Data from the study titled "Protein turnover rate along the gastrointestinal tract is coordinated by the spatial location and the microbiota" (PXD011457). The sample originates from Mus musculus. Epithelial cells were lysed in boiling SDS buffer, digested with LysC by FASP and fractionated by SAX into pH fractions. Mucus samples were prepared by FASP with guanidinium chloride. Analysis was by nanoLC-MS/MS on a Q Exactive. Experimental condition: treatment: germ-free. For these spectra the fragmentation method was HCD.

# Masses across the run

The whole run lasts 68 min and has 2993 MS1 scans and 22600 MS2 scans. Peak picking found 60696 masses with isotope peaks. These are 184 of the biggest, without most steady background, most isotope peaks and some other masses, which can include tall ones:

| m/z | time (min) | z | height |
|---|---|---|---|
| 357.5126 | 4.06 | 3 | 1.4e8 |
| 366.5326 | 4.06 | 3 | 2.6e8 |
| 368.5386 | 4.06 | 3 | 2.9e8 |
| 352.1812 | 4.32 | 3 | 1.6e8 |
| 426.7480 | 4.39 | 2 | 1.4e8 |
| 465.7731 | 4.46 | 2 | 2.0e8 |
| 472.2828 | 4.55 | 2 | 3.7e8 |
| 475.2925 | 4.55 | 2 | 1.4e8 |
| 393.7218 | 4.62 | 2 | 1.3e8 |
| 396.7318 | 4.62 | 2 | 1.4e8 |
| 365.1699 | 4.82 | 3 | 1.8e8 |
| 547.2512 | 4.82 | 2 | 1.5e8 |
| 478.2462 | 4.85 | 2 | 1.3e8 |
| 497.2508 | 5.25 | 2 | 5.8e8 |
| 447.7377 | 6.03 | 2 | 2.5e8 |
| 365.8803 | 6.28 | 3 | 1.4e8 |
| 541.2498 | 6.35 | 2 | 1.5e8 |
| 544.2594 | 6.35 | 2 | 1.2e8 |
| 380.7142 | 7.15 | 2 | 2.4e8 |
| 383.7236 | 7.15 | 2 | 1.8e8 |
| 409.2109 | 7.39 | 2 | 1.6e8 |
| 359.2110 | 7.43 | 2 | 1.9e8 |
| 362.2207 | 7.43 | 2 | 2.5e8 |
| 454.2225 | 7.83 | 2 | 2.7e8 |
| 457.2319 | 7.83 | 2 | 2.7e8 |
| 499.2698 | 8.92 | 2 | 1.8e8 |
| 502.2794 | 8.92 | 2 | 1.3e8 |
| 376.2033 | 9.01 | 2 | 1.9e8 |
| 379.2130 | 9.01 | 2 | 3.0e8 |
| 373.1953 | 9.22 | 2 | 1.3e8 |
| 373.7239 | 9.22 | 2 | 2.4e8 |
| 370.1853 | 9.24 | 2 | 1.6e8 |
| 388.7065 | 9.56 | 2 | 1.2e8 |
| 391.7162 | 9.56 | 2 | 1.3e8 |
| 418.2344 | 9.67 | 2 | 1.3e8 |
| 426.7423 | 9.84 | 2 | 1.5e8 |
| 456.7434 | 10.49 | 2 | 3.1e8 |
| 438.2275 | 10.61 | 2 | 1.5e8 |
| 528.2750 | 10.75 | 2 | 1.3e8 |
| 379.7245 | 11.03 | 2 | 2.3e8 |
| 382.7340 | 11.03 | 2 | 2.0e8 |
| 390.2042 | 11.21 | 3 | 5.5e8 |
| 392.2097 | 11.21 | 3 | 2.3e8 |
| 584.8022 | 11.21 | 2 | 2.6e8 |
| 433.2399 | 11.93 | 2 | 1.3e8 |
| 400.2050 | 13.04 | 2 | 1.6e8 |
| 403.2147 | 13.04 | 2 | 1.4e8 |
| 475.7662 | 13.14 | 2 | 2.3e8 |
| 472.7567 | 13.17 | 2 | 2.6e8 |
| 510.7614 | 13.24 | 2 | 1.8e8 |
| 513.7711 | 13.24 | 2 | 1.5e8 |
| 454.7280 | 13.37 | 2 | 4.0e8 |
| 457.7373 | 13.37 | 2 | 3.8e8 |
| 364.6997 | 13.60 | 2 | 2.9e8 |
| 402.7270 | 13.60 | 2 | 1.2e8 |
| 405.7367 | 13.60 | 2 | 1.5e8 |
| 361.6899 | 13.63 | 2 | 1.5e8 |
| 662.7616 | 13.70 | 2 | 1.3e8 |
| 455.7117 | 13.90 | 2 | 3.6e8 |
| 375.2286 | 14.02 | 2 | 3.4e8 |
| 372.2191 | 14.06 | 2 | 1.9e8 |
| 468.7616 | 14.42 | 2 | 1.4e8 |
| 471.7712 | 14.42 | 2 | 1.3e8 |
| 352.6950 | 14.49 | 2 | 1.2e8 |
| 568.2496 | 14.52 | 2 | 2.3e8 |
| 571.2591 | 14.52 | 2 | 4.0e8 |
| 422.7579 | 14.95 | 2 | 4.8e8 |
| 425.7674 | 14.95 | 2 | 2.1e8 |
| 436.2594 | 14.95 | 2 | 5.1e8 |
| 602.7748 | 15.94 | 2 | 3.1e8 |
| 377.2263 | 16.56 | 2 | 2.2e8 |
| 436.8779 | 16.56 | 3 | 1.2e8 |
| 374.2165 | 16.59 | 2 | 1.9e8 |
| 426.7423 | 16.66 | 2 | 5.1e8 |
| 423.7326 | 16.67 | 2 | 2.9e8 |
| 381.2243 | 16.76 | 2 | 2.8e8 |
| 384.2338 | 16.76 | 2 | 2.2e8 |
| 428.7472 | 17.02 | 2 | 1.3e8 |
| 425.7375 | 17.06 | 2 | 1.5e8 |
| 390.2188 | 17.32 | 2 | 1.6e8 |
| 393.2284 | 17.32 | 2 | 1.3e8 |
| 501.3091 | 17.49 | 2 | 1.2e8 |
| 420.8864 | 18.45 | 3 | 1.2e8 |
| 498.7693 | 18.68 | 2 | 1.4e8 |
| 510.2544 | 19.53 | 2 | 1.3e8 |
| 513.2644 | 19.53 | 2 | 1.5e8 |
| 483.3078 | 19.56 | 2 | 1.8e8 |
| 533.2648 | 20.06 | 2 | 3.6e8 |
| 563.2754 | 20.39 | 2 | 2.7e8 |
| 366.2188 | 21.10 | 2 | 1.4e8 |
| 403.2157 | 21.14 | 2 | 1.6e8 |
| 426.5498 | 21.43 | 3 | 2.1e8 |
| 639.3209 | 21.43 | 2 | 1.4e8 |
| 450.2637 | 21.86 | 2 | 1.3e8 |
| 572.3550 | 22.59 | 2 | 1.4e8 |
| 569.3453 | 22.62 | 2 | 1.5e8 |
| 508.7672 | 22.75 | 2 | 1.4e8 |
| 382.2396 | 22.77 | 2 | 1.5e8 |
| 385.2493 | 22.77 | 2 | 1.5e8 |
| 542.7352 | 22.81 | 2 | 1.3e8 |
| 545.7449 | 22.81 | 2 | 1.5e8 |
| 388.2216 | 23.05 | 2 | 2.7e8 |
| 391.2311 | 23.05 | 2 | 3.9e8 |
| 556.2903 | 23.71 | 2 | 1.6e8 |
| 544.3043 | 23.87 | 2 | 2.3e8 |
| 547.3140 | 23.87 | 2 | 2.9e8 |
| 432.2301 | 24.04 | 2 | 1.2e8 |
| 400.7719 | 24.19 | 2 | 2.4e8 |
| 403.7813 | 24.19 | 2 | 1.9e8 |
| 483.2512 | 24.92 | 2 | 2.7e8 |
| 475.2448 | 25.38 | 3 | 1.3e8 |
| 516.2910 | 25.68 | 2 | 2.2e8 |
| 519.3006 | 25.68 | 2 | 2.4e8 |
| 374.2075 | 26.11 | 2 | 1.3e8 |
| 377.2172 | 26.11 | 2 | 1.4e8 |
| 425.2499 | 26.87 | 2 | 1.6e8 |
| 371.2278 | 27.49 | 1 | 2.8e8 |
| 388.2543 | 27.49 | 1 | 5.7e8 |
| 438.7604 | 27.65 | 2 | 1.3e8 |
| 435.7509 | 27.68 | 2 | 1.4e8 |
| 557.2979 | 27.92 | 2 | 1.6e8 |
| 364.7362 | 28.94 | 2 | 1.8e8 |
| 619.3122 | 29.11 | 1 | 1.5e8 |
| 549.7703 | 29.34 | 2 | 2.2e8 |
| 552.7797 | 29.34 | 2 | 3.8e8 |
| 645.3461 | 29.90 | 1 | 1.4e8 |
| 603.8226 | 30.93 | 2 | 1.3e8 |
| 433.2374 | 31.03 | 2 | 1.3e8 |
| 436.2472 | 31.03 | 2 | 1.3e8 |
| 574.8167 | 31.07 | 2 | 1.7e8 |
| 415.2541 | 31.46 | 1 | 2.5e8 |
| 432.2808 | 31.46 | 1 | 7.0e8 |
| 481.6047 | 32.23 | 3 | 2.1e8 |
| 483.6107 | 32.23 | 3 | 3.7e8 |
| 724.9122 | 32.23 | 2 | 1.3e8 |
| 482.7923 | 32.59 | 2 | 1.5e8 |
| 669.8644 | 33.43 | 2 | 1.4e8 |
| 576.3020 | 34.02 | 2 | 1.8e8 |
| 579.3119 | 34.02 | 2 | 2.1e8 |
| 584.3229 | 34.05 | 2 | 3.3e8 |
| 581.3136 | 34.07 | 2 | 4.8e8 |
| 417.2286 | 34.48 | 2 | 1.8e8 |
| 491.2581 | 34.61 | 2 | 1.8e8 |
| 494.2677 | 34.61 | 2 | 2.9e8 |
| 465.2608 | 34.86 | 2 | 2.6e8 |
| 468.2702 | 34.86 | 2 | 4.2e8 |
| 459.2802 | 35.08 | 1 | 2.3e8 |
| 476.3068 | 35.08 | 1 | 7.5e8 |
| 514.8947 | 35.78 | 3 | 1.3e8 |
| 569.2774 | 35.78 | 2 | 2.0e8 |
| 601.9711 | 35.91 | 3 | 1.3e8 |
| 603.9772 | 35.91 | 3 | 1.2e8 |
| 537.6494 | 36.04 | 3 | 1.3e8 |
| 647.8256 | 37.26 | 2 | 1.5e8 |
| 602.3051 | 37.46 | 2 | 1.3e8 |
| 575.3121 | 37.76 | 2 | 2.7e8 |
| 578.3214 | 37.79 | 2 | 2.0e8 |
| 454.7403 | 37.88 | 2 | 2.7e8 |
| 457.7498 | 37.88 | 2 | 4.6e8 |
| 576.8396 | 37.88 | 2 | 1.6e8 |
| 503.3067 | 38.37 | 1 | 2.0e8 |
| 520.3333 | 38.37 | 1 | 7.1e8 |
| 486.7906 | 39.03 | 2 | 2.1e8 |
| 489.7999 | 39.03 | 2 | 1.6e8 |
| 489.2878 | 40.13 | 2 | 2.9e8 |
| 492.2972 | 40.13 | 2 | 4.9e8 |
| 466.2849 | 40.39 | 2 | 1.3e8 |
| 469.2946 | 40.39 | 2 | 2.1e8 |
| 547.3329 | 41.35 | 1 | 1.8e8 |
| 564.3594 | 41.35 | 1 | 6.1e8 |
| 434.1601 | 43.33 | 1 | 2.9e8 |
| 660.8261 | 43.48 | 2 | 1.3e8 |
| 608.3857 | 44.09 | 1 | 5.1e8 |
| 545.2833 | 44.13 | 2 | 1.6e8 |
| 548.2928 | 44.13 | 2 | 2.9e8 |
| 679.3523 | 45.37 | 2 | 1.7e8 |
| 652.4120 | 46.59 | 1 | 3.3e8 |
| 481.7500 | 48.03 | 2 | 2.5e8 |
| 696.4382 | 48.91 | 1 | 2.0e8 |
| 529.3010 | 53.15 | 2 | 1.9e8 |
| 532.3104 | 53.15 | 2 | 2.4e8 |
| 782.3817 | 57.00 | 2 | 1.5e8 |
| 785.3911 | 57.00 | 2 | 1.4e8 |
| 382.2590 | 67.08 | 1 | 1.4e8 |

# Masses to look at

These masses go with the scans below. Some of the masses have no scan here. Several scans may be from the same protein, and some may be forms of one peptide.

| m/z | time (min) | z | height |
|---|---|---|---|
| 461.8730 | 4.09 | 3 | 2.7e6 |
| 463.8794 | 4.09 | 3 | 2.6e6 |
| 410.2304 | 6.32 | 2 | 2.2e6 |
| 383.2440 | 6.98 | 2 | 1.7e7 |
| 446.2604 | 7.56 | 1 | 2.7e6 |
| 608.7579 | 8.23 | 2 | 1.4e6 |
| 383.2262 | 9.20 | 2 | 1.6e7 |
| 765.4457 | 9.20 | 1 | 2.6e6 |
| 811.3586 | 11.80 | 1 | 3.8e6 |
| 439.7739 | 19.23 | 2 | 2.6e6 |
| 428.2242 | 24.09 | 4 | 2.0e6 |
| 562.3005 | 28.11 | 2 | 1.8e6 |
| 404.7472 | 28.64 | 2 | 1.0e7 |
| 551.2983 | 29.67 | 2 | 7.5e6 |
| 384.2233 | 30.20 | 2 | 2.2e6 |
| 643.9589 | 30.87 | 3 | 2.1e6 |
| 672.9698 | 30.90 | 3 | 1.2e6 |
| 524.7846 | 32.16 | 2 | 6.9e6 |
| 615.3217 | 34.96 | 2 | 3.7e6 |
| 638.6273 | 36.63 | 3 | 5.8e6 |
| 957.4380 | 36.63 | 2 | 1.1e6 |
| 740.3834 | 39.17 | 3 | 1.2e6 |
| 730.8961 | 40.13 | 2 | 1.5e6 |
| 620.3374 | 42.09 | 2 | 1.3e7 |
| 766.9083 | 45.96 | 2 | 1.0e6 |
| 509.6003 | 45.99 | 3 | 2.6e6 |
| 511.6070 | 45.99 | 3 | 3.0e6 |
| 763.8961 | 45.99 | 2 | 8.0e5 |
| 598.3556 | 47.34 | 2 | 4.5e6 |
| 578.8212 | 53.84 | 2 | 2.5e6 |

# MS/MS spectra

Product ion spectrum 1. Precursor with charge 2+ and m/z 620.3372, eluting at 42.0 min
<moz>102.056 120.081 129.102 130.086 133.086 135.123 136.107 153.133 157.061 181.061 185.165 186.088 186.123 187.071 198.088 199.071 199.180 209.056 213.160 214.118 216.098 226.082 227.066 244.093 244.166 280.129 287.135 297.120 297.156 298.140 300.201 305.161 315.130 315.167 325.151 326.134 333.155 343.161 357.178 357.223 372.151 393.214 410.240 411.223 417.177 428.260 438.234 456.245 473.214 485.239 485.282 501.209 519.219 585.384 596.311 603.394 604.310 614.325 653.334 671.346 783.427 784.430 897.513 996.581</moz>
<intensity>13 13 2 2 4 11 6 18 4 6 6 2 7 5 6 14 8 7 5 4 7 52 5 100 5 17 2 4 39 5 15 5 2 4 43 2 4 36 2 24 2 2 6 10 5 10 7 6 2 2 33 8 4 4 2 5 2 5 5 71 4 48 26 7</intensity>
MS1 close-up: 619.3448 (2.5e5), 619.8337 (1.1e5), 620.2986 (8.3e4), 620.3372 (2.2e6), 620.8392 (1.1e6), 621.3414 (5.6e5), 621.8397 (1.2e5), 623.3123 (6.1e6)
Likeliest peptide: ENVLIGEGAGFK[Label:13C(6)]
P(correct): 99%
Not ruled out: nothing close
From: Medium-chain specific acyl-CoA dehydrogenase, mitochondrial (Acadm, P45952)
Peaks accounted for:
153.133	y(1)
300.201	y(2)
357.223	y(3)
428.260	y(4)
485.282	y(5)
614.325	y(6)
671.346	y(7)
784.430	y(8)
897.513	y(9)
996.581	y(10)
244.093	b(2)
343.161	b(3)
456.245	b(4)
135.123	y(1)-18
136.107	y(1)-17
596.311	y(6)-18
653.334	y(7)-18
226.082	b(2)-18
227.066	b(2)-17
325.151	b(3)-18
326.134	b(3)-17
438.234	b(4)-18
102.056	a(1)
216.098	a(2)
315.167	a(3)
185.165	int. VL-28
186.088	int. GAG
186.123	int. NV-28
187.071	int. GE
213.160	int. VL
214.118	int. NV
315.130	int. GEGA
333.155	int. GAGF
357.178	int. IGEG
120.081	Imm-F

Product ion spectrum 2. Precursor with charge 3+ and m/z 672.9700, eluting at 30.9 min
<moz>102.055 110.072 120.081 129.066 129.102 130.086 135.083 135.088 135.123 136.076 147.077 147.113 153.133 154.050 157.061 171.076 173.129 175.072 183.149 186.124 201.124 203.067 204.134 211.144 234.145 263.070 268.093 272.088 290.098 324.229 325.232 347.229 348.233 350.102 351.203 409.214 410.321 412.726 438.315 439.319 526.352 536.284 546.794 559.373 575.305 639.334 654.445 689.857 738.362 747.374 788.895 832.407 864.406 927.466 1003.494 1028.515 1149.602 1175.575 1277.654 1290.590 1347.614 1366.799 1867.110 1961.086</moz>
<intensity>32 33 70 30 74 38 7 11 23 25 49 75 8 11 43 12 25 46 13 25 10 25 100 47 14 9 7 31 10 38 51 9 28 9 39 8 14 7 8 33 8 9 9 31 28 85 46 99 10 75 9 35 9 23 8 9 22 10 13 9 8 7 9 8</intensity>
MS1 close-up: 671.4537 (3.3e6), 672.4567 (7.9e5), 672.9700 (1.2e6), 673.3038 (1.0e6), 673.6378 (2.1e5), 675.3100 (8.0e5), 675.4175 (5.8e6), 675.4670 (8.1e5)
Likeliest peptide: SSDSM[Oxidation]DTGAGSIREAGGAFGK
P(correct): 99%
Not ruled out: nothing close
From: ATPase inhibitor, mitochondrial (Atp5if1, O35143)
Peaks accounted for:
147.113	y(1)
204.134	y(2)
351.203	y(3)
536.284	y(6)
546.794	y(11)^2
1149.602	y(12)
575.305	y(12)^2
1277.654	y(14)
639.334	y(14)^2
689.857	y(15)^2
747.374	y(16)^2
864.406	y(18)^2
175.072	b(2)
290.098	b(3)
129.102	y(1)-18
130.086	y(1)-17
186.124	y(2)-18
738.362	y(16)-18^2
832.407	y(18)-64^2
157.061	b(2)-18
272.088	b(3)-18
147.077	a(2)
129.066	int. GA
173.129	int. SI-28
201.124	int. SI
203.067	int. SD
263.070	int. M[Oxidation]D
350.102	int. DSM[Oxidation]
102.055	Imm-E
120.081	Imm-F

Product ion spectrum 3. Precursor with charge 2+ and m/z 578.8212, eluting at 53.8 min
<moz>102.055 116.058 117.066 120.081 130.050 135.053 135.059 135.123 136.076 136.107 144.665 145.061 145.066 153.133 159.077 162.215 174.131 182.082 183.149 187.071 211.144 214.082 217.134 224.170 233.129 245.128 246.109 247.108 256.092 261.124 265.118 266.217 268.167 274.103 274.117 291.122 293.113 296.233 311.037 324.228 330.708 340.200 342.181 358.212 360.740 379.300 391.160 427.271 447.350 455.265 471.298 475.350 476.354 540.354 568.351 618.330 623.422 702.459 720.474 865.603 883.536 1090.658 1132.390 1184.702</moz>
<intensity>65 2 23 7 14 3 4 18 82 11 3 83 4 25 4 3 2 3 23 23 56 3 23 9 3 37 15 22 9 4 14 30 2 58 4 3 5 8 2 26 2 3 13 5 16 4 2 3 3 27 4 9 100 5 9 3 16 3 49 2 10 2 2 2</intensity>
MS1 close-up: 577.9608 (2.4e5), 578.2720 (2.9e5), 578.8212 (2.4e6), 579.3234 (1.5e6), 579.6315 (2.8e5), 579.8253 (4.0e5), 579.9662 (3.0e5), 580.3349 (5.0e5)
Likeliest peptide: SGEYPFPLIK[Label:13C(6)]
P(correct): 99%
Not ruled out: nothing close
From: Medium-chain specific acyl-CoA dehydrogenase, mitochondrial (Acadm, P45952)
Peaks accounted for:
153.133	y(1)
266.217	y(2)
379.300	y(3)
476.354	y(4)
623.422	y(5)
720.474	y(6)
360.740	y(6)^2
883.536	y(7)
145.061	b(2)
274.103	b(3)
135.123	y(1)-18
136.107	y(1)-17
256.092	b(3)-18
117.066	a(2)
246.109	a(3)
159.077	int. GE-28
183.149	int. PL-28
187.071	int. GE
211.144	int. PL
217.134	int. PF-28
233.129	int. YP-28
245.128	int. PF
261.124	int. YP
265.118	int. EY-28
293.113	int. EY
324.228	int. PLI
342.181	int. PFP
358.212	int. FPL
455.265	int. PFPL
471.298	int. FPLI
568.351	int. PFPLI
102.055	Imm-E
120.081	Imm-F
136.076	Imm-Y

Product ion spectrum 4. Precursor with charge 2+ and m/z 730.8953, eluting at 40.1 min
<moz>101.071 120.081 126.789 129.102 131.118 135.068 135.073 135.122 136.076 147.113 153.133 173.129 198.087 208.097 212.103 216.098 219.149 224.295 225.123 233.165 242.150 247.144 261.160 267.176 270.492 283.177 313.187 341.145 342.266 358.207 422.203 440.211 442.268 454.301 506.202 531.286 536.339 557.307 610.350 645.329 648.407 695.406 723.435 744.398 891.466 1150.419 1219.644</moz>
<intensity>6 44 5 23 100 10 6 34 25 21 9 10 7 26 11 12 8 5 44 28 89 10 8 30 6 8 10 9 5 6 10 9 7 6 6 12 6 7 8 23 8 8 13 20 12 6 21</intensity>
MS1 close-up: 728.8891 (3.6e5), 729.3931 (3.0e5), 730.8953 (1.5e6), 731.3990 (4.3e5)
Likeliest peptide: LQAGTVFVNTYNK[Label:13C(6)]
P(correct): 99%
Not ruled out: nothing close
From: Cytosolic 10-formyltetrahydrofolate dehydrogenase (Aldh1l1, Q8R0Y6)
Peaks accounted for:
153.133	y(1)
267.176	y(2)
531.286	y(4)
645.329	y(5)
744.398	y(6)
891.466	y(7)
1219.644	y(11)
242.150	b(2)
313.187	b(3)
135.122	y(1)-18
225.123	b(2)-17
198.087	int. NT-18
216.098	int. NT
219.149	int. VF-28
247.144	int. VF
101.071	Imm-Q
120.081	Imm-F
136.076	Imm-Y

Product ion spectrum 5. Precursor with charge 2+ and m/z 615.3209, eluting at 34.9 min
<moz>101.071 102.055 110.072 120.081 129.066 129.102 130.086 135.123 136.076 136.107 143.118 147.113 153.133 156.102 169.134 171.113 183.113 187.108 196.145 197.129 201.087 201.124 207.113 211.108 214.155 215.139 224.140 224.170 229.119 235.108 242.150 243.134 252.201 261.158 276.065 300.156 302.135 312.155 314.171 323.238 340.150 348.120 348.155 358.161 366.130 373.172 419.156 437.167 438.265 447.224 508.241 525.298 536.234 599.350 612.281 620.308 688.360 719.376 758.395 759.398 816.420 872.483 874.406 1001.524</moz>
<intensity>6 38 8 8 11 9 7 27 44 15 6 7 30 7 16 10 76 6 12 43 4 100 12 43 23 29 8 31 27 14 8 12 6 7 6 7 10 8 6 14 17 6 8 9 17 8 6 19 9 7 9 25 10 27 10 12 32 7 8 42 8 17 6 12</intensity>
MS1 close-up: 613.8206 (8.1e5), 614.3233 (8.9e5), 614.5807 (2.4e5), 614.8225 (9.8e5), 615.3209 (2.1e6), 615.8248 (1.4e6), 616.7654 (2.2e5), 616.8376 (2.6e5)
Likeliest peptide: EVEIAYSDVAK[Label:13C(6)]
P(correct): 99%
Not ruled out: nothing close
From: Chloride intracellular channel protein 4 (Clic4, Q9QYB1)
Peaks accounted for:
153.133	y(1)
224.170	y(2)
323.238	y(3)
438.265	y(4)
525.298	y(5)
688.360	y(6)
759.398	y(7)
872.483	y(8)
1001.524	y(9)
229.119	b(2)
358.161	b(3)
135.123	y(1)-18
136.107	y(1)-17
211.108	b(2)-18
340.150	b(3)-18
102.055	a(1)
201.124	a(2)
143.118	int. VA-28
171.113	int. VA
207.113	int. AY-28
215.139	int. EI-28
235.108	int. AY
243.134	int. EI
302.135	int. SDV
314.171	int. EIA
348.120	int. YSD-18
366.130	int. YSD
373.172	int. SDVA
437.167	int. AYSD
136.076	Imm-Y

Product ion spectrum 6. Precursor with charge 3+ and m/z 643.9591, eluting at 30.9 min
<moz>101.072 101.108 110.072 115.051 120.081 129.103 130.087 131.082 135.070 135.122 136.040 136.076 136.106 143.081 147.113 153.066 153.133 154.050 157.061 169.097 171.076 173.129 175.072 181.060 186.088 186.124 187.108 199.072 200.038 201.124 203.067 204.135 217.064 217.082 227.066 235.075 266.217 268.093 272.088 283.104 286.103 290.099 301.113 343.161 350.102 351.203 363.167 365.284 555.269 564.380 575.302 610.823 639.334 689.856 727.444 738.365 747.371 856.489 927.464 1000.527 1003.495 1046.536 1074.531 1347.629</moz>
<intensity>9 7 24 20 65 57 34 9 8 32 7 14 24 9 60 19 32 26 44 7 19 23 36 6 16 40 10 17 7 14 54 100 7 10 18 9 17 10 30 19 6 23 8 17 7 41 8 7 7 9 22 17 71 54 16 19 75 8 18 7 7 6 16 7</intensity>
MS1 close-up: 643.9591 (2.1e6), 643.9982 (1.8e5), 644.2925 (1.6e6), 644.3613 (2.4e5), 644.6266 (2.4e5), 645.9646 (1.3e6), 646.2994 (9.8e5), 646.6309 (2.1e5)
Compared with scan 2, the neutral mass is about 87.03 Da lighter. The two peak together, so the shorter may have broken off the longer in the ion source. Recurring here: that scan's y(1), y(2), y(3), y(12)^2, y(14)^2, y(15)^2 and y(16)^2. Shifted by that mass: that scan's b(3) to 203.067 (b(2) here).
Likeliest peptide: SDSM[Oxidation]DTGAGSIREAGGAFGK
P(correct): 99%
Not ruled out: nothing close
From: ATPase inhibitor, mitochondrial (Atp5if1, O35143)
Peaks accounted for:
147.113	y(1)
204.135	y(2)
351.203	y(3)
575.302	y(12)^2
610.823	y(13)^2
639.334	y(14)^2
689.856	y(15)^2
747.371	y(16)^2
203.067	b(2)
290.099	b(3)
129.103	y(1)-18
130.087	y(1)-17
186.124	y(2)-18
187.108	y(2)-17
738.365	y(16)-18^2
272.088	b(3)-18
175.072	a(2)
115.051	int. GG
173.129	int. SI-28
186.088	int. GAG
199.072	int. DT-18
201.124	int. SI
217.064	int. SM[Oxidation]-18
217.082	int. DT
235.075	int. SM[Oxidation]
350.102	int. DSM[Oxidation]
101.108	Imm-K
120.081	Imm-F

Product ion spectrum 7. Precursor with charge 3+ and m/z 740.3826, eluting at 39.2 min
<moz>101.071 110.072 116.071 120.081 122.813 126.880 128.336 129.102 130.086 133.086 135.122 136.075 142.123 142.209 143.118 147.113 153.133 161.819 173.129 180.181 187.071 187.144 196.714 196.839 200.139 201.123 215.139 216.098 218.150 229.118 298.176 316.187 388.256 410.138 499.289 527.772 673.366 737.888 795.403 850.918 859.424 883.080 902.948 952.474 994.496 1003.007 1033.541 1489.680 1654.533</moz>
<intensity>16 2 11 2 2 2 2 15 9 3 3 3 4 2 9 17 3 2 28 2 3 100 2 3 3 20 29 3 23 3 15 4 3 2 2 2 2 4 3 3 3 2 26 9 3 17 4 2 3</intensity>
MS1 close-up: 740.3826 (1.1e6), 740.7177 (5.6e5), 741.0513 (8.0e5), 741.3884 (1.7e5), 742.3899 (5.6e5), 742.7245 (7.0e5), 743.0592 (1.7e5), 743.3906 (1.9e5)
Likeliest peptide: TITVSQDEGVRPSTTMQGLAK
P(correct): 99%
Not ruled out: nothing close
From: 3-ketoacyl-CoA thiolase A, peroxisomal (Acaa1a, Q921H8) (or a close relative)
Peaks accounted for:
147.113	y(1)
218.150	y(2)
388.256	y(4)
1033.541	y(10)
673.366	y(13)^2
737.888	y(14)^2
795.403	y(15)^2
859.424	y(16)^2
902.948	y(17)^2
952.474	y(18)^2
1003.007	y(19)^2
215.139	b(2)
316.187	b(3)
129.102	y(1)-18
130.086	y(1)-17
200.139	y(2)-18
201.123	y(2)-17
499.289	y(5)-17
850.918	y(16)-17^2
994.496	y(19)-17^2
298.176	b(3)-18
187.144	a(2)
187.071	int. EG
216.098	int. SQ
101.071	Imm-Q

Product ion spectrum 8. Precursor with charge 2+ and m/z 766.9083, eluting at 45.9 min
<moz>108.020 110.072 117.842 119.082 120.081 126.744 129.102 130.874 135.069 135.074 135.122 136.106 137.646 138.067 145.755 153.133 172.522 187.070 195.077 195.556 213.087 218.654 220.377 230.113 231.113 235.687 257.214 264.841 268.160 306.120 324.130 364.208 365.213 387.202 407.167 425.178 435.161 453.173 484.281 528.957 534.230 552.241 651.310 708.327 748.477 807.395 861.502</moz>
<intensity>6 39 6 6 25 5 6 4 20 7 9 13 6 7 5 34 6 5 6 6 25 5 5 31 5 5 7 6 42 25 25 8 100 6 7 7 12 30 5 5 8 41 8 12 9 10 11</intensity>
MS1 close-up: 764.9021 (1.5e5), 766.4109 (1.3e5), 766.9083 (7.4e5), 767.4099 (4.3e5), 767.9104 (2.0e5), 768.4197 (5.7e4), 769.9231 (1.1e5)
Likeliest peptide: EGHEVVGVFTIPDK[Label:13C(6)]
P(correct): 99%
Not ruled out: nothing close
From: Cytosolic 10-formyltetrahydrofolate dehydrogenase (Aldh1l1, Q8R0Y6)
Peaks accounted for:
153.133	y(1)
268.160	y(2)
365.213	y(3)
187.070	b(2)
324.130	b(3)
453.173	b(4)
552.241	b(5)
651.310	b(6)
708.327	b(7)
807.395	b(8)
135.122	y(1)-18
136.106	y(1)-17
306.120	b(3)-18
435.161	b(4)-18
534.230	b(5)-18
425.178	a(4)
213.087	int. PD
110.072	Imm-H
120.081	Imm-F

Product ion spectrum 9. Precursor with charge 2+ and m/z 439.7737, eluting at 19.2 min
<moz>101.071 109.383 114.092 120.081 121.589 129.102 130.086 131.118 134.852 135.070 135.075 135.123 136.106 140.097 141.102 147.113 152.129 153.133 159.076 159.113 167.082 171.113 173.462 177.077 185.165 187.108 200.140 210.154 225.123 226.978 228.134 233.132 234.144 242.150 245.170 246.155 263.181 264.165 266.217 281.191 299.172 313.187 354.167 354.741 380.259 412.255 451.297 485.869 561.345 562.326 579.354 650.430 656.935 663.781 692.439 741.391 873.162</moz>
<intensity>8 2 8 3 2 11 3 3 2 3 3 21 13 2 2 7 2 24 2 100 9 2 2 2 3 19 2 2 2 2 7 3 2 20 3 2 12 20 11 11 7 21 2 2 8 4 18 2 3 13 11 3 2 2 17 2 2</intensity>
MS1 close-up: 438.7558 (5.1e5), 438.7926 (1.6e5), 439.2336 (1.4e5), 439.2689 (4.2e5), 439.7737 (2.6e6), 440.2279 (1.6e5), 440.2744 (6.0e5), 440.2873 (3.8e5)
Likeliest peptide: SVIQAVQK[Label:13C(6)]
P(correct): 90%
Not ruled out: SVLQAVQK[Label:13C(6)] (5%)
The I/L forms fit the peaks equally well.
From: Reticulon-3 (Rtn3, Q9ES97) (or a close relative)
Fragments explained for the first candidate:
153.133	y(1)
281.191	y(2)
380.259	y(3)
451.297	y(4)
579.354	y(5)
692.439	y(6)
187.108	b(2)
135.123	y(1)-18
136.106	y(1)-17
263.181	y(2)-18
264.165	y(2)-17
562.326	y(5)-17
159.113	a(2)
171.113	int. AV
200.140	int. VQ-28
228.134	int. VQ
242.150	int. IQ
299.172	int. QAV
313.187	int. IQA
412.255	int. VIQA
101.071	Imm-Q

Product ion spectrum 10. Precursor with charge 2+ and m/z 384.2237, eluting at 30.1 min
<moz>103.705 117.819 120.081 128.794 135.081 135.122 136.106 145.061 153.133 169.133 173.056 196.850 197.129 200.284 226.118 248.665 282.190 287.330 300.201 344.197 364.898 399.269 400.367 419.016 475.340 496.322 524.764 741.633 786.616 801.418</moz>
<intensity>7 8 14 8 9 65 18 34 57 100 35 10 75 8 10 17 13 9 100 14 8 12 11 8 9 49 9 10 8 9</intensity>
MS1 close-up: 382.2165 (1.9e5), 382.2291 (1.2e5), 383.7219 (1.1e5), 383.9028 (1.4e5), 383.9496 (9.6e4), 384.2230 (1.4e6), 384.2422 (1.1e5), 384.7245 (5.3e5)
Likeliest peptide: DGVPVFK[Label:13C(6)]
P(correct): 99%
Not ruled out: nothing close
From: Cytosolic 10-formyltetrahydrofolate dehydrogenase (Aldh1l1, Q8R0Y6)
Peaks accounted for:
153.133	y(1)
300.201	y(2)
399.269	y(3)
496.322	y(4)
248.665	y(4)^2
173.056	b(2)
135.122	y(1)-18
136.106	y(1)-17
282.190	y(2)-18
145.061	a(2)
169.133	int. VP-28
197.129	int. VP
344.197	int. PVF
120.081	Imm-F

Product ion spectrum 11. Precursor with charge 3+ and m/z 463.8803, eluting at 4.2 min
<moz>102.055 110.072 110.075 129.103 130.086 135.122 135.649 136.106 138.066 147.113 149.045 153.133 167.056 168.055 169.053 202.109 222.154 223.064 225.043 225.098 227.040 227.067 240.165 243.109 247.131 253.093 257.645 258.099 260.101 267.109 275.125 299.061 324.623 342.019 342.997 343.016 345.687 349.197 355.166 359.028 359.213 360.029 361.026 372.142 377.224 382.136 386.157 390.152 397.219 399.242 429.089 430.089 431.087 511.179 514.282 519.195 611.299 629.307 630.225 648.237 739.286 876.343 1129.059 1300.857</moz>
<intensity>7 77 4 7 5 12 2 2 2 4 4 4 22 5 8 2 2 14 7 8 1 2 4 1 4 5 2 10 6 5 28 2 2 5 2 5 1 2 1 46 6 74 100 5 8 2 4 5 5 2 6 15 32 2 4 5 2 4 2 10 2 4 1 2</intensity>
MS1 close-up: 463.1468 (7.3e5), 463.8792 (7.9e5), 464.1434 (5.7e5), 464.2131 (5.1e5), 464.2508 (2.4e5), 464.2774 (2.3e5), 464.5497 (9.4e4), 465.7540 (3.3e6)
Likeliest peptide: HHEDEIDHHSK[Label:13C(6)]
P(correct): 98%
Not ruled out: nothing close
From: ATPase inhibitor, mitochondrial (Atp5if1, O35143)
Peaks accounted for:
153.133	y(1)
240.165	y(2)
377.224	y(3)
514.282	y(4)
257.645	y(4)^2
629.307	y(5)
275.125	b(2)
138.066	b(2)^2
519.195	b(4)
260.101	b(4)^2
648.237	b(5)
324.623	b(5)^2
876.343	b(7)
135.122	y(1)-18
136.106	y(1)-17
222.154	y(2)-18
359.213	y(3)-18
611.299	y(5)-18
386.157	b(3)-18
630.225	b(5)-18
247.131	a(2)
382.136	int. HED
390.152	int. DHH
511.179	int. HEDE
102.055	Imm-E
110.072	Imm-H

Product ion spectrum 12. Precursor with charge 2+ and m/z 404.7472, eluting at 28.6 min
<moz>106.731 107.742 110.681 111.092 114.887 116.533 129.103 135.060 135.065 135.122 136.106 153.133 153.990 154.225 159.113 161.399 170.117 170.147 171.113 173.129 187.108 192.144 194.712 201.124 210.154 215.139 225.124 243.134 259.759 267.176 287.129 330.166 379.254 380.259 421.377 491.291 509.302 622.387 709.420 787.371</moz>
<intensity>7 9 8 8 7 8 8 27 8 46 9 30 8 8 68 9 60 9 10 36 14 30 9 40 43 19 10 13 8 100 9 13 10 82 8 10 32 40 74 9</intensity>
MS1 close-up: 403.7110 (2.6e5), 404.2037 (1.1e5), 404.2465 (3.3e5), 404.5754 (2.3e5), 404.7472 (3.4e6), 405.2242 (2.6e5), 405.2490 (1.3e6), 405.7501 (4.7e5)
Likeliest peptide: VSLELGGK[Label:13C(6)]
P(correct): 99%
Not ruled out: nothing close
From: Cytosolic 10-formyltetrahydrofolate dehydrogenase (Aldh1l1, Q8R0Y6) (or a close relative)
Peaks accounted for:
153.133	y(1)
210.154	y(2)
267.176	y(3)
380.259	y(4)
509.302	y(5)
622.387	y(6)
709.420	y(7)
187.108	b(2)
135.122	y(1)-18
136.106	y(1)-17
192.144	y(2)-18
491.291	y(5)-18
159.113	a(2)
171.113	int. LG
173.129	int. SL-28
201.124	int. SL
215.139	int. LE-28
225.124	int. LE-18
243.134	int. LE
330.166	int. SLE

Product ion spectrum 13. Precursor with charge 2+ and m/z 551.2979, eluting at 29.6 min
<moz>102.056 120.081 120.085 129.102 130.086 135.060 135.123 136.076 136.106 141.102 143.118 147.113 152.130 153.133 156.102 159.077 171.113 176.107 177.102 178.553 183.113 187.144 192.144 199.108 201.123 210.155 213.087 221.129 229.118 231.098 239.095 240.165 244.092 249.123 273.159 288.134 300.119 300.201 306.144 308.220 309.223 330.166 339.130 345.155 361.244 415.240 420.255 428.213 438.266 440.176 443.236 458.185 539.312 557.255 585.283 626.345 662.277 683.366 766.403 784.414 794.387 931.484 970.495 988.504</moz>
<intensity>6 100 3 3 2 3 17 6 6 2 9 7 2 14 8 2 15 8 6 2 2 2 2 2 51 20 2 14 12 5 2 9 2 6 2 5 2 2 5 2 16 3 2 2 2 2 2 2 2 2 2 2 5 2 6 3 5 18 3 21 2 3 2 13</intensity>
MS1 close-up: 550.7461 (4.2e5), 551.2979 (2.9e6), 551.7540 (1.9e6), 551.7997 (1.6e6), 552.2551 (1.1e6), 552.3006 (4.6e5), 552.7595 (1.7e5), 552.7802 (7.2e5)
Likeliest peptide: IGFTGSTEVGK[Label:13C(6)]
P(correct): 99%
Not ruled out: nothing close
From: Cytosolic 10-formyltetrahydrofolate dehydrogenase (Aldh1l1, Q8R0Y6)
Peaks accounted for:
153.133	y(1)
210.155	y(2)
309.223	y(3)
438.266	y(4)
539.312	y(5)
626.345	y(6)
683.366	y(7)
784.414	y(8)
931.484	y(9)
988.504	y(10)
171.113	b(2)
135.123	y(1)-18
136.106	y(1)-17
192.144	y(2)-18
420.255	y(4)-18
766.403	y(8)-18
970.495	y(10)-18
143.118	a(2)
159.077	int. TG
201.123	int. EV-28
213.087	int. TE-18
221.129	int. FT-28
229.118	int. EV
231.098	int. TE
249.123	int. FT
288.134	int. GFT-18
306.144	int. GFT
330.166	int. TEV
102.056	Imm-E
120.081	Imm-F

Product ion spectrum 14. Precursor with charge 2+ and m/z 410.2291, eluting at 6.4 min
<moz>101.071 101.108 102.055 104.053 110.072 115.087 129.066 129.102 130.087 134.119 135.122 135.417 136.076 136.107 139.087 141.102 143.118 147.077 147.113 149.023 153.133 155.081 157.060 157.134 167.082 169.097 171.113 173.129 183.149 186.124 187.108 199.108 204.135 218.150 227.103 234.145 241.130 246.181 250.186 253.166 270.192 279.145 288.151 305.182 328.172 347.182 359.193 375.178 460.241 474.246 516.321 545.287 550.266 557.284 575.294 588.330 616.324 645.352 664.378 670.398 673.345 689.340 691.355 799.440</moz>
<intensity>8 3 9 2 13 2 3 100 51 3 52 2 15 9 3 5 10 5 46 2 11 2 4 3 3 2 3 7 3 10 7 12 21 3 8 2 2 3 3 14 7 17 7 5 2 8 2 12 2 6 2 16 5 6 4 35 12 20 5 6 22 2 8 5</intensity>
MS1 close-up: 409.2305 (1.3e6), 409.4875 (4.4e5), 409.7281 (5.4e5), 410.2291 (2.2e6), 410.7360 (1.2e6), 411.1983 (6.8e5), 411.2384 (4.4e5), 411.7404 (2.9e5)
Likeliest peptide: LRMSGAGK
P(correct): 95%
Not ruled out: nothing close
From: ATP-dependent 6-phosphofructokinase, liver type (Pfkl, P12382)
Peaks accounted for:
147.113	y(1)
204.135	y(2)
550.266	y(6)
270.192	b(2)
545.287	b(5)
616.324	b(6)
673.345	b(7)
129.102	y(1)-18
130.087	y(1)-17
186.124	y(2)-18
187.108	y(2)-17
689.340	y(7)-17
253.166	b(2)-17
328.172	b(7)-18^2
588.330	a(6)
645.352	a(7)
101.108	Imm-K
104.053	Imm-M

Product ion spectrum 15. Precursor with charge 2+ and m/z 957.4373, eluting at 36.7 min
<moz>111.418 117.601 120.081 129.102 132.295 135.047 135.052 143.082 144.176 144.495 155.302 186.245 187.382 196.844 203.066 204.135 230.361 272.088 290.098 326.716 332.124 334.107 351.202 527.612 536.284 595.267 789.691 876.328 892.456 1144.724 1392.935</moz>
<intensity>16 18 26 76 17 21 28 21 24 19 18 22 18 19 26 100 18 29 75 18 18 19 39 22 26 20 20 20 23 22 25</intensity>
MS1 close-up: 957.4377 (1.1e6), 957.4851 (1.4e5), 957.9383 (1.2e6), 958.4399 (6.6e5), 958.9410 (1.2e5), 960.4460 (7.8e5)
Relative to scan 6, this peptide measures about 16.00 Da lighter. The peaks in common include scan 6's b(2), b(3), y(2) and y(3).
Likeliest peptide: SDSMDTGAGSIREAGGAFGK
P(correct): 90%
Not ruled out: nothing close
From: ATPase inhibitor, mitochondrial (Atp5if1, O35143)
Peaks accounted for:
204.135	y(2)
351.202	y(3)
536.284	y(6)
892.456	y(9)
203.066	b(2)
290.098	b(3)
129.102	y(1)-18
272.088	b(3)-18
334.107	int. DSM
120.081	Imm-F

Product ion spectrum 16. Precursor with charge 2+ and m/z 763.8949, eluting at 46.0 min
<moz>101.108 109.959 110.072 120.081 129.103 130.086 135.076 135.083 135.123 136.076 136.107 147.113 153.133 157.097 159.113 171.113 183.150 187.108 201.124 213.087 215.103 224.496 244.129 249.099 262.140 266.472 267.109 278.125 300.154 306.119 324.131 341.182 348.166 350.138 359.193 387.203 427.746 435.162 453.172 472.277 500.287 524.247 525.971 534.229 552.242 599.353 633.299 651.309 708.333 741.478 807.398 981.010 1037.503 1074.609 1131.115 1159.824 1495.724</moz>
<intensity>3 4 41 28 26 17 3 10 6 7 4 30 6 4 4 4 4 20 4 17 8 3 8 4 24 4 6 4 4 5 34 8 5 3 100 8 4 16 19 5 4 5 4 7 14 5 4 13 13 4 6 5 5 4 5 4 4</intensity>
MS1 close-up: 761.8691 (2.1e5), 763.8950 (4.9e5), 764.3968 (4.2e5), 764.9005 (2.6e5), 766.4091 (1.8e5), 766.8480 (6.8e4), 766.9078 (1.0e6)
Against scan 8, the neutral mass is about 6.03 Da lighter. The peaks in common include that scan's b(3), b(4), b(5), b(6), b(7) and b(8). Moved by the same mass: scan 8's y(2) to 262.140, y(3) to 359.193.
Likeliest peptide: EGHEVVGVFTIPDK
P(correct): 98%
Not ruled out: nothing close
From: Cytosolic 10-formyltetrahydrofolate dehydrogenase (Aldh1l1, Q8R0Y6)
Peaks accounted for:
147.113	y(1)
262.140	y(2)
359.193	y(3)
472.277	y(4)
324.131	b(3)
453.172	b(4)
552.242	b(5)
651.309	b(6)
708.333	b(7)
807.398	b(8)
129.103	y(1)-18
130.086	y(1)-17
244.129	y(2)-18
341.182	y(3)-18
306.119	b(3)-18
435.162	b(4)-18
534.229	b(5)-18
633.299	b(6)-18
1037.503	b(10)-18
524.247	a(5)
157.097	int. VG
213.087	int. PD
249.099	int. HE-18
267.109	int. HE
101.108	Imm-K
110.072	Imm-H
120.081	Imm-F

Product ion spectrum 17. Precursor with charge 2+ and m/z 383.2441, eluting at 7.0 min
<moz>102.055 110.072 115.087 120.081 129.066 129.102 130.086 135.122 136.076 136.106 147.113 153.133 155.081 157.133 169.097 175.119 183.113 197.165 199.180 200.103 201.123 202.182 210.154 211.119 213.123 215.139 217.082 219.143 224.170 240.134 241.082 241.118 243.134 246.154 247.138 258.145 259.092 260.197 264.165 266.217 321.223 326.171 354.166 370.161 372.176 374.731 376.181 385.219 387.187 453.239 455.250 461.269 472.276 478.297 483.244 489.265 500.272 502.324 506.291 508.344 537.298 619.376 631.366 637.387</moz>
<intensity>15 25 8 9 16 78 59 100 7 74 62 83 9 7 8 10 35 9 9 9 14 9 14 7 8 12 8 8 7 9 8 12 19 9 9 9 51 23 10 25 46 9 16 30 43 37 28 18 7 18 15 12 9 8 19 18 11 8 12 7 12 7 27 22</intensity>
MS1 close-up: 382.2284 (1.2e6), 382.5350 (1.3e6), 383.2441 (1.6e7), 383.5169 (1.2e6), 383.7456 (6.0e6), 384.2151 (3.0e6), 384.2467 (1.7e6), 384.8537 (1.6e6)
Likeliest peptide: ELISGLK[Label:13C(6)]
P(correct): 45%
Not ruled out: EILSGIK[Label:13C(6)] (45%)
The I/L forms fit the peaks equally well.
From: ATP-binding cassette sub-family C member 2 (Abcc2, Q8VI47) (or a close relative)
Fragments explained for the first candidate:
153.133	y(1)
266.217	y(2)
243.134	b(2)
500.272	b(5)
135.122	y(1)-18
136.106	y(1)-17
102.055	a(1)
215.139	a(2)
472.276	a(5)
374.731	precursor-17^2
240.134	int. ISG-18
258.145	int. ISG

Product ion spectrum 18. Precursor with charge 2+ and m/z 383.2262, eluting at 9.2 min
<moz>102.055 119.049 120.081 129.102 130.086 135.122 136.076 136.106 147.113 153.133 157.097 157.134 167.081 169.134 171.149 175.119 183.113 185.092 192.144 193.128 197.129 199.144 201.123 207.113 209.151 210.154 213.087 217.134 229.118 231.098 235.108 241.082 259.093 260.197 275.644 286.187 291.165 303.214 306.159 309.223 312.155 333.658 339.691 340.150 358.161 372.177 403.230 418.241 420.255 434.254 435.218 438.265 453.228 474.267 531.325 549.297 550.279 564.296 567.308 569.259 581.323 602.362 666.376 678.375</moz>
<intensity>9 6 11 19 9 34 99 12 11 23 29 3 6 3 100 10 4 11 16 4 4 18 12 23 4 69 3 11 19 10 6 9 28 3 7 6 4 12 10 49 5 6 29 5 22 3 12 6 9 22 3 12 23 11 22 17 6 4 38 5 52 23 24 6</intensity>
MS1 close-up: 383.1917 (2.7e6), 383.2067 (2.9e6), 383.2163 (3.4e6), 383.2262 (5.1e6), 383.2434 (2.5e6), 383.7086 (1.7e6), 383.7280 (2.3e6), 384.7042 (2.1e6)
Likeliest peptide: VVEEVGK[Label:13C(6)]
P(correct): 99%
Not ruled out: nothing close
From: Cytosolic 10-formyltetrahydrofolate dehydrogenase (Aldh1l1, Q8R0Y6)
Peaks accounted for:
153.133	y(1)
210.154	y(2)
309.223	y(3)
438.265	y(4)
567.308	y(5)
666.376	y(6)
199.144	b(2)
135.122	y(1)-18
136.106	y(1)-17
192.144	y(2)-18
193.128	y(2)-17
420.255	y(4)-18
549.297	y(5)-18
550.279	y(5)-17
275.644	y(5)-17^2
171.149	a(2)
340.150	int. VEE-18
358.161	int. VEE
102.055	Imm-E

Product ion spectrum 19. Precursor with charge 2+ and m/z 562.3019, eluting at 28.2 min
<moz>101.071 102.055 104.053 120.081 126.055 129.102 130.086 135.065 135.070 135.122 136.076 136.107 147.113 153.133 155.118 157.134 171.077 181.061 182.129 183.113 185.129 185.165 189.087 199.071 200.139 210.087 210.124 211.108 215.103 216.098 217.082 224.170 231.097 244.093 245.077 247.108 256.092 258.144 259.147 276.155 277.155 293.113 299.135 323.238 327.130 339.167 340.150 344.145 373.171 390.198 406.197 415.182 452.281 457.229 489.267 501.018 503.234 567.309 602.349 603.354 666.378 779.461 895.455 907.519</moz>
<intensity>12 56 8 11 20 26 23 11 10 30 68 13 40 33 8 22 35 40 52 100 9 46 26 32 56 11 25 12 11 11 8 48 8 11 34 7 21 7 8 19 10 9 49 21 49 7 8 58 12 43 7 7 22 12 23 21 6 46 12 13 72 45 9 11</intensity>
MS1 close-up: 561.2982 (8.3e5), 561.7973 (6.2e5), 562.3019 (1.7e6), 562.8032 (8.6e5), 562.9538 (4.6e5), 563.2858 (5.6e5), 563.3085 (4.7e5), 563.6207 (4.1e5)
Likeliest peptide: ESGALVDEVAK[Label:13C(6)]
P(correct): 99%
Not ruled out: nothing close
From: Methionine aminopeptidase 2 (Metap2, O08663)
Peaks accounted for:
153.133	y(1)
224.170	y(2)
323.238	y(3)
452.281	y(4)
567.309	y(5)
666.378	y(6)
779.461	y(7)
907.519	y(9)
217.082	b(2)
135.122	y(1)-18
136.107	y(1)-17
489.267	y(10)-17^2
199.071	b(2)-18
256.092	b(3)-18
327.130	b(4)-18
102.055	a(1)
189.087	a(2)
216.098	int. SGA
344.145	int. VDE
415.182	int. DEVA
457.229	int. LVDE

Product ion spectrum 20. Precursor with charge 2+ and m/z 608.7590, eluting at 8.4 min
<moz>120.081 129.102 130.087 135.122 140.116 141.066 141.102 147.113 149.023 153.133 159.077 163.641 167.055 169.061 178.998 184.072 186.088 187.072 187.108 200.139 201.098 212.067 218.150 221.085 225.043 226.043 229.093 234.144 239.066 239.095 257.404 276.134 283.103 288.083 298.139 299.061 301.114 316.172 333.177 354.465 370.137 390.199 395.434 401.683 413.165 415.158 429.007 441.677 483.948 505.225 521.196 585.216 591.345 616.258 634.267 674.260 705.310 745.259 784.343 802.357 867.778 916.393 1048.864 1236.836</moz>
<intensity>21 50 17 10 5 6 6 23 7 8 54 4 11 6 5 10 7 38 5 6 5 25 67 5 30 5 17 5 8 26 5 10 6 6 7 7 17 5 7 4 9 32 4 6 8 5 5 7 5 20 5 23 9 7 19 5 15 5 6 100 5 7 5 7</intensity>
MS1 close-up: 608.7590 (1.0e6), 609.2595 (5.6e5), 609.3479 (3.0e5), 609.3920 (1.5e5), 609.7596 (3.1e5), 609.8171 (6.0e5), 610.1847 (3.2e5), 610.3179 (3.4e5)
Likeliest peptide: DANNPAEN[Deamidated]GDAK
P(correct): 99%
Not ruled out: nothing close
From: Non-histone chromosomal protein HMG-17 (Hmgn2, P09602)
Peaks accounted for:
147.113	y(1)
218.150	y(2)
333.177	y(3)
390.199	y(4)
505.225	y(5)
634.267	y(6)
705.310	y(7)
802.357	y(8)
401.683	y(8)^2
916.393	y(9)
187.072	b(2)
301.114	b(3)
415.158	b(4)
129.102	y(1)-18
130.087	y(1)-17
200.139	y(2)-18
616.258	y(6)-18
784.343	y(8)-18
169.061	b(2)-18
283.103	b(3)-18
159.077	a(2)
186.088	int. AN
201.098	int. NN-28
229.093	int. NN
288.083	int. N[Deamidated]GD
298.139	int. PAE
413.165	int. PAEN[Deamidated]
585.216	int. PAEN[Deamidated]GD

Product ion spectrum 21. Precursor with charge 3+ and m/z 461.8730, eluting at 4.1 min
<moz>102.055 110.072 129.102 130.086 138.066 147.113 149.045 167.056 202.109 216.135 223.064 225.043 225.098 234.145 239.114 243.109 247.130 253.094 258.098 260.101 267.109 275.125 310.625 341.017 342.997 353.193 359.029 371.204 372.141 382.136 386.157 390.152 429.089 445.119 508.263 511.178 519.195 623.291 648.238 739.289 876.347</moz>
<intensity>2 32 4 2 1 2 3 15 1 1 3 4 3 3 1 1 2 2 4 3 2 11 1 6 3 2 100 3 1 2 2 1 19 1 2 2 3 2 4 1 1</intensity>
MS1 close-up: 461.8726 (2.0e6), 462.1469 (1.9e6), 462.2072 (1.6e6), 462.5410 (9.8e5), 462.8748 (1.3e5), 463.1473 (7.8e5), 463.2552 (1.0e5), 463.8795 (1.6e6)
Relative to scan 11, the neutral mass is about 6.02 Da lighter. Shared peaks include scan 11's b(2), b(2)^2, b(4), b(4)^2, b(5) and b(7). Shifted by that mass: scan 11's y(1) to 147.113, y(2) to 234.145, y(3) to 371.204, y(4) to 508.263, y(5) to 623.291.
Likeliest peptide: HHEDEIDHHSK
P(correct): 99%
Not ruled out: nothing close
From: ATPase inhibitor, mitochondrial (Atp5if1, O35143)
Peaks accounted for:
147.113	y(1)
234.145	y(2)
371.204	y(3)
508.263	y(4)
623.291	y(5)
275.125	b(2)
138.066	b(2)^2
519.195	b(4)
260.101	b(4)^2
648.238	b(5)
876.347	b(7)
129.102	y(1)-18
130.086	y(1)-17
216.135	y(2)-18
353.193	y(3)-18
386.157	b(3)-18
247.130	a(2)
382.136	int. HED
390.152	int. DHH
511.178	int. HEDE
102.055	Imm-E
110.072	Imm-H

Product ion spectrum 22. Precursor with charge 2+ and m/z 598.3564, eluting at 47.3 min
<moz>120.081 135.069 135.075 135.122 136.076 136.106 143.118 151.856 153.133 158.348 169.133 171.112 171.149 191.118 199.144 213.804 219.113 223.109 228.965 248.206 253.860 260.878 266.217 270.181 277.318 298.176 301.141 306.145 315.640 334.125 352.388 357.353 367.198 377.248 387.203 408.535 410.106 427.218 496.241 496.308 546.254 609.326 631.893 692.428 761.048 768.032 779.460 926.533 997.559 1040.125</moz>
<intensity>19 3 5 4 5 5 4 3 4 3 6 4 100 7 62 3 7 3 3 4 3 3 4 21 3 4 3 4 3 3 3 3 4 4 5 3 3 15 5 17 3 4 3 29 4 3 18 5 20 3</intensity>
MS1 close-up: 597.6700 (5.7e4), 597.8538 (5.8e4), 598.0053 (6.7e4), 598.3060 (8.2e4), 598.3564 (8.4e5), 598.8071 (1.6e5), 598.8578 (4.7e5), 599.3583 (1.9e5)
Likeliest peptide: VVAFSPVTELK[Label:13C(6)]
P(correct): 99%
Not ruled out: nothing close
From: ATP-dependent 6-phosphofructokinase, liver type (Pfkl, P12382)
Peaks accounted for:
153.133	y(1)
266.217	y(2)
496.308	y(4)
692.428	y(6)
779.460	y(7)
926.533	y(8)
997.559	y(9)
199.144	b(2)
270.181	b(3)
135.122	y(1)-18
136.106	y(1)-17
248.206	y(2)-18
377.248	y(3)-18
171.149	a(2)
143.118	int. VA-28
171.112	int. VA
191.118	int. AF-28
219.113	int. AF
298.176	int. PVT
306.145	int. AFS
427.218	int. PVTE
120.081	Imm-F

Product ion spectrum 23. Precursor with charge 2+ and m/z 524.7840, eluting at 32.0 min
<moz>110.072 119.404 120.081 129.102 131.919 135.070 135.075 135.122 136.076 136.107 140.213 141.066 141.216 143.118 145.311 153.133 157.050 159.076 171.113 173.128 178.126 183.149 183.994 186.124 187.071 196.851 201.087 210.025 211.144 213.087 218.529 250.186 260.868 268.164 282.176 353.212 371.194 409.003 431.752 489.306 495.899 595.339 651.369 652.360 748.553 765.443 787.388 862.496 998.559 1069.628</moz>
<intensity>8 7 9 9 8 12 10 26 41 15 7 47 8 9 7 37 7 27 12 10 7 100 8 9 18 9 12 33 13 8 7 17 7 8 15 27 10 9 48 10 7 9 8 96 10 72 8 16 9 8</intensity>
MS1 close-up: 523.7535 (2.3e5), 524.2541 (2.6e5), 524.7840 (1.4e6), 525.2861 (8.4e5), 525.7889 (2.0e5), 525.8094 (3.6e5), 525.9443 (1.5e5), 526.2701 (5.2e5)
Likeliest peptide: ADPLGLEAEK[Label:13C(6)]
P(correct): 99%
Not ruled out: nothing close
From: Cytosolic 10-formyltetrahydrofolate dehydrogenase (Aldh1l1, Q8R0Y6)
Peaks accounted for:
153.133	y(1)
282.176	y(2)
353.212	y(3)
595.339	y(5)
652.360	y(6)
765.443	y(7)
862.496	y(8)
431.752	y(8)^2
187.071	b(2)
135.122	y(1)-18
136.107	y(1)-17
159.076	a(2)
143.118	int. LG-28
171.113	int. LG
183.149	int. PL-28
201.087	int. EA
211.144	int. PL
213.087	int. DP
268.164	int. PLG
371.194	int. GLEA

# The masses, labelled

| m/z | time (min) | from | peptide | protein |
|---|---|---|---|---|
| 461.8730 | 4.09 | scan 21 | HHEDEIDHHSK | Atp5if1 |
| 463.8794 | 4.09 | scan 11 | HHEDEIDHHSK[Label:13C(6)] | Atp5if1 |
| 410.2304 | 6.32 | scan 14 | LRMSGAGK | Pfkl |
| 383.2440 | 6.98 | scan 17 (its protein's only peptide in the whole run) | ELISGLK[Label:13C(6)] (I or L uncertain) | Abcc2 (or a close relative) (rests on one peptide) |
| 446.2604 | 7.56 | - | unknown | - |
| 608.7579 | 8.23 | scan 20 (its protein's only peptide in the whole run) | DANNPAEN[Deamidated]GDAK | Hmgn2 (rests on one peptide) |
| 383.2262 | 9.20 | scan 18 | VVEEVGK[Label:13C(6)] | Aldh1l1 |
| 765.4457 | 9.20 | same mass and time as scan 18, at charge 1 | VVEEVGK[Label:13C(6)] | Aldh1l1 |
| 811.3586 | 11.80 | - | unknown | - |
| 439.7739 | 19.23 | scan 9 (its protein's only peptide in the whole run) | SVIQAVQK[Label:13C(6)] | Rtn3 (or a close relative) (rests on one peptide) |
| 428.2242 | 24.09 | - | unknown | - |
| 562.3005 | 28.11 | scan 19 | ESGALVDEVAK[Label:13C(6)] | Metap2 |
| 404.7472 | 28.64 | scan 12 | VSLELGGK[Label:13C(6)] | Aldh1l1 (or a close relative) |
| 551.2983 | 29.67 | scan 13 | IGFTGSTEVGK[Label:13C(6)] | Aldh1l1 |
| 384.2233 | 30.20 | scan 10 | DGVPVFK[Label:13C(6)] | Aldh1l1 |
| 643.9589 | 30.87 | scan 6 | SDSM[Oxidation]DTGAGSIREAGGAFGK | Atp5if1 |
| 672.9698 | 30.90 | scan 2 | SSDSM[Oxidation]DTGAGSIREAGGAFGK | Atp5if1 |
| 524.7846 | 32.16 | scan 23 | ADPLGLEAEK[Label:13C(6)] | Aldh1l1 |
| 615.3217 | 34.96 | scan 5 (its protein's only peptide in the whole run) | EVEIAYSDVAK[Label:13C(6)] | Clic4 (rests on one peptide) |
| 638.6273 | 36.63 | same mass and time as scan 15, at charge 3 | SDSMDTGAGSIREAGGAFGK | Atp5if1 |
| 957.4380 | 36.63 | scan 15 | SDSMDTGAGSIREAGGAFGK | Atp5if1 |
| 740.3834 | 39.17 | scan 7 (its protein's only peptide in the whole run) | TITVSQDEGVRPSTTMQGLAK | Acaa1a (or a close relative) (rests on one peptide) |
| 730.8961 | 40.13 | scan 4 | LQAGTVFVNTYNK[Label:13C(6)] | Aldh1l1 |
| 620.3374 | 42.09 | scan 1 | ENVLIGEGAGFK[Label:13C(6)] | Acadm |
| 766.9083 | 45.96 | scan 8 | EGHEVVGVFTIPDK[Label:13C(6)] | Aldh1l1 |
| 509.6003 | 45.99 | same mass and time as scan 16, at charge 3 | EGHEVVGVFTIPDK | Aldh1l1 |
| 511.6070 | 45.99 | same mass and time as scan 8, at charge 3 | EGHEVVGVFTIPDK[Label:13C(6)] | Aldh1l1 |
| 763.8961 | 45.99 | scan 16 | EGHEVVGVFTIPDK | Aldh1l1 |
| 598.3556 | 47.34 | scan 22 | VVAFSPVTELK[Label:13C(6)] | Pfkl |
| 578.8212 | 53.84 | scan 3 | SGEYPFPLIK[Label:13C(6)] | Acadm |

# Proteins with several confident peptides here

- Scans 1 and 3: 2 peptides of Medium-chain specific acyl-CoA dehydrogenase, mitochondrial (Acadm, P45952). These scans cover residues 70-79 and 260-271 of its 421 residues.
- Scans 2, 6, 11, 15 and 21: 3 peptides of ATPase inhibitor, mitochondrial (Atp5if1, O35143). These scans cover residues 29-49 and 73-83 of its 106 residues.
- Scans 4, 8, 10, 12, 13, 16, 18 and 23: 7 peptides of Cytosolic 10-formyltetrahydrofolate dehydrogenase (Aldh1l1, Q8R0Y6). These scans cover residues 22-35, 39-55, 646-656, 670-677, 727-733 and 853-865 of its 902 residues. 1 of the peptides could also come from a close relative.
- Scans 14 and 22: 2 peptides of ATP-dependent 6-phosphofructokinase, liver type (Pfkl, P12382). These scans cover residues 9-16 and 716-726 of its 780 residues.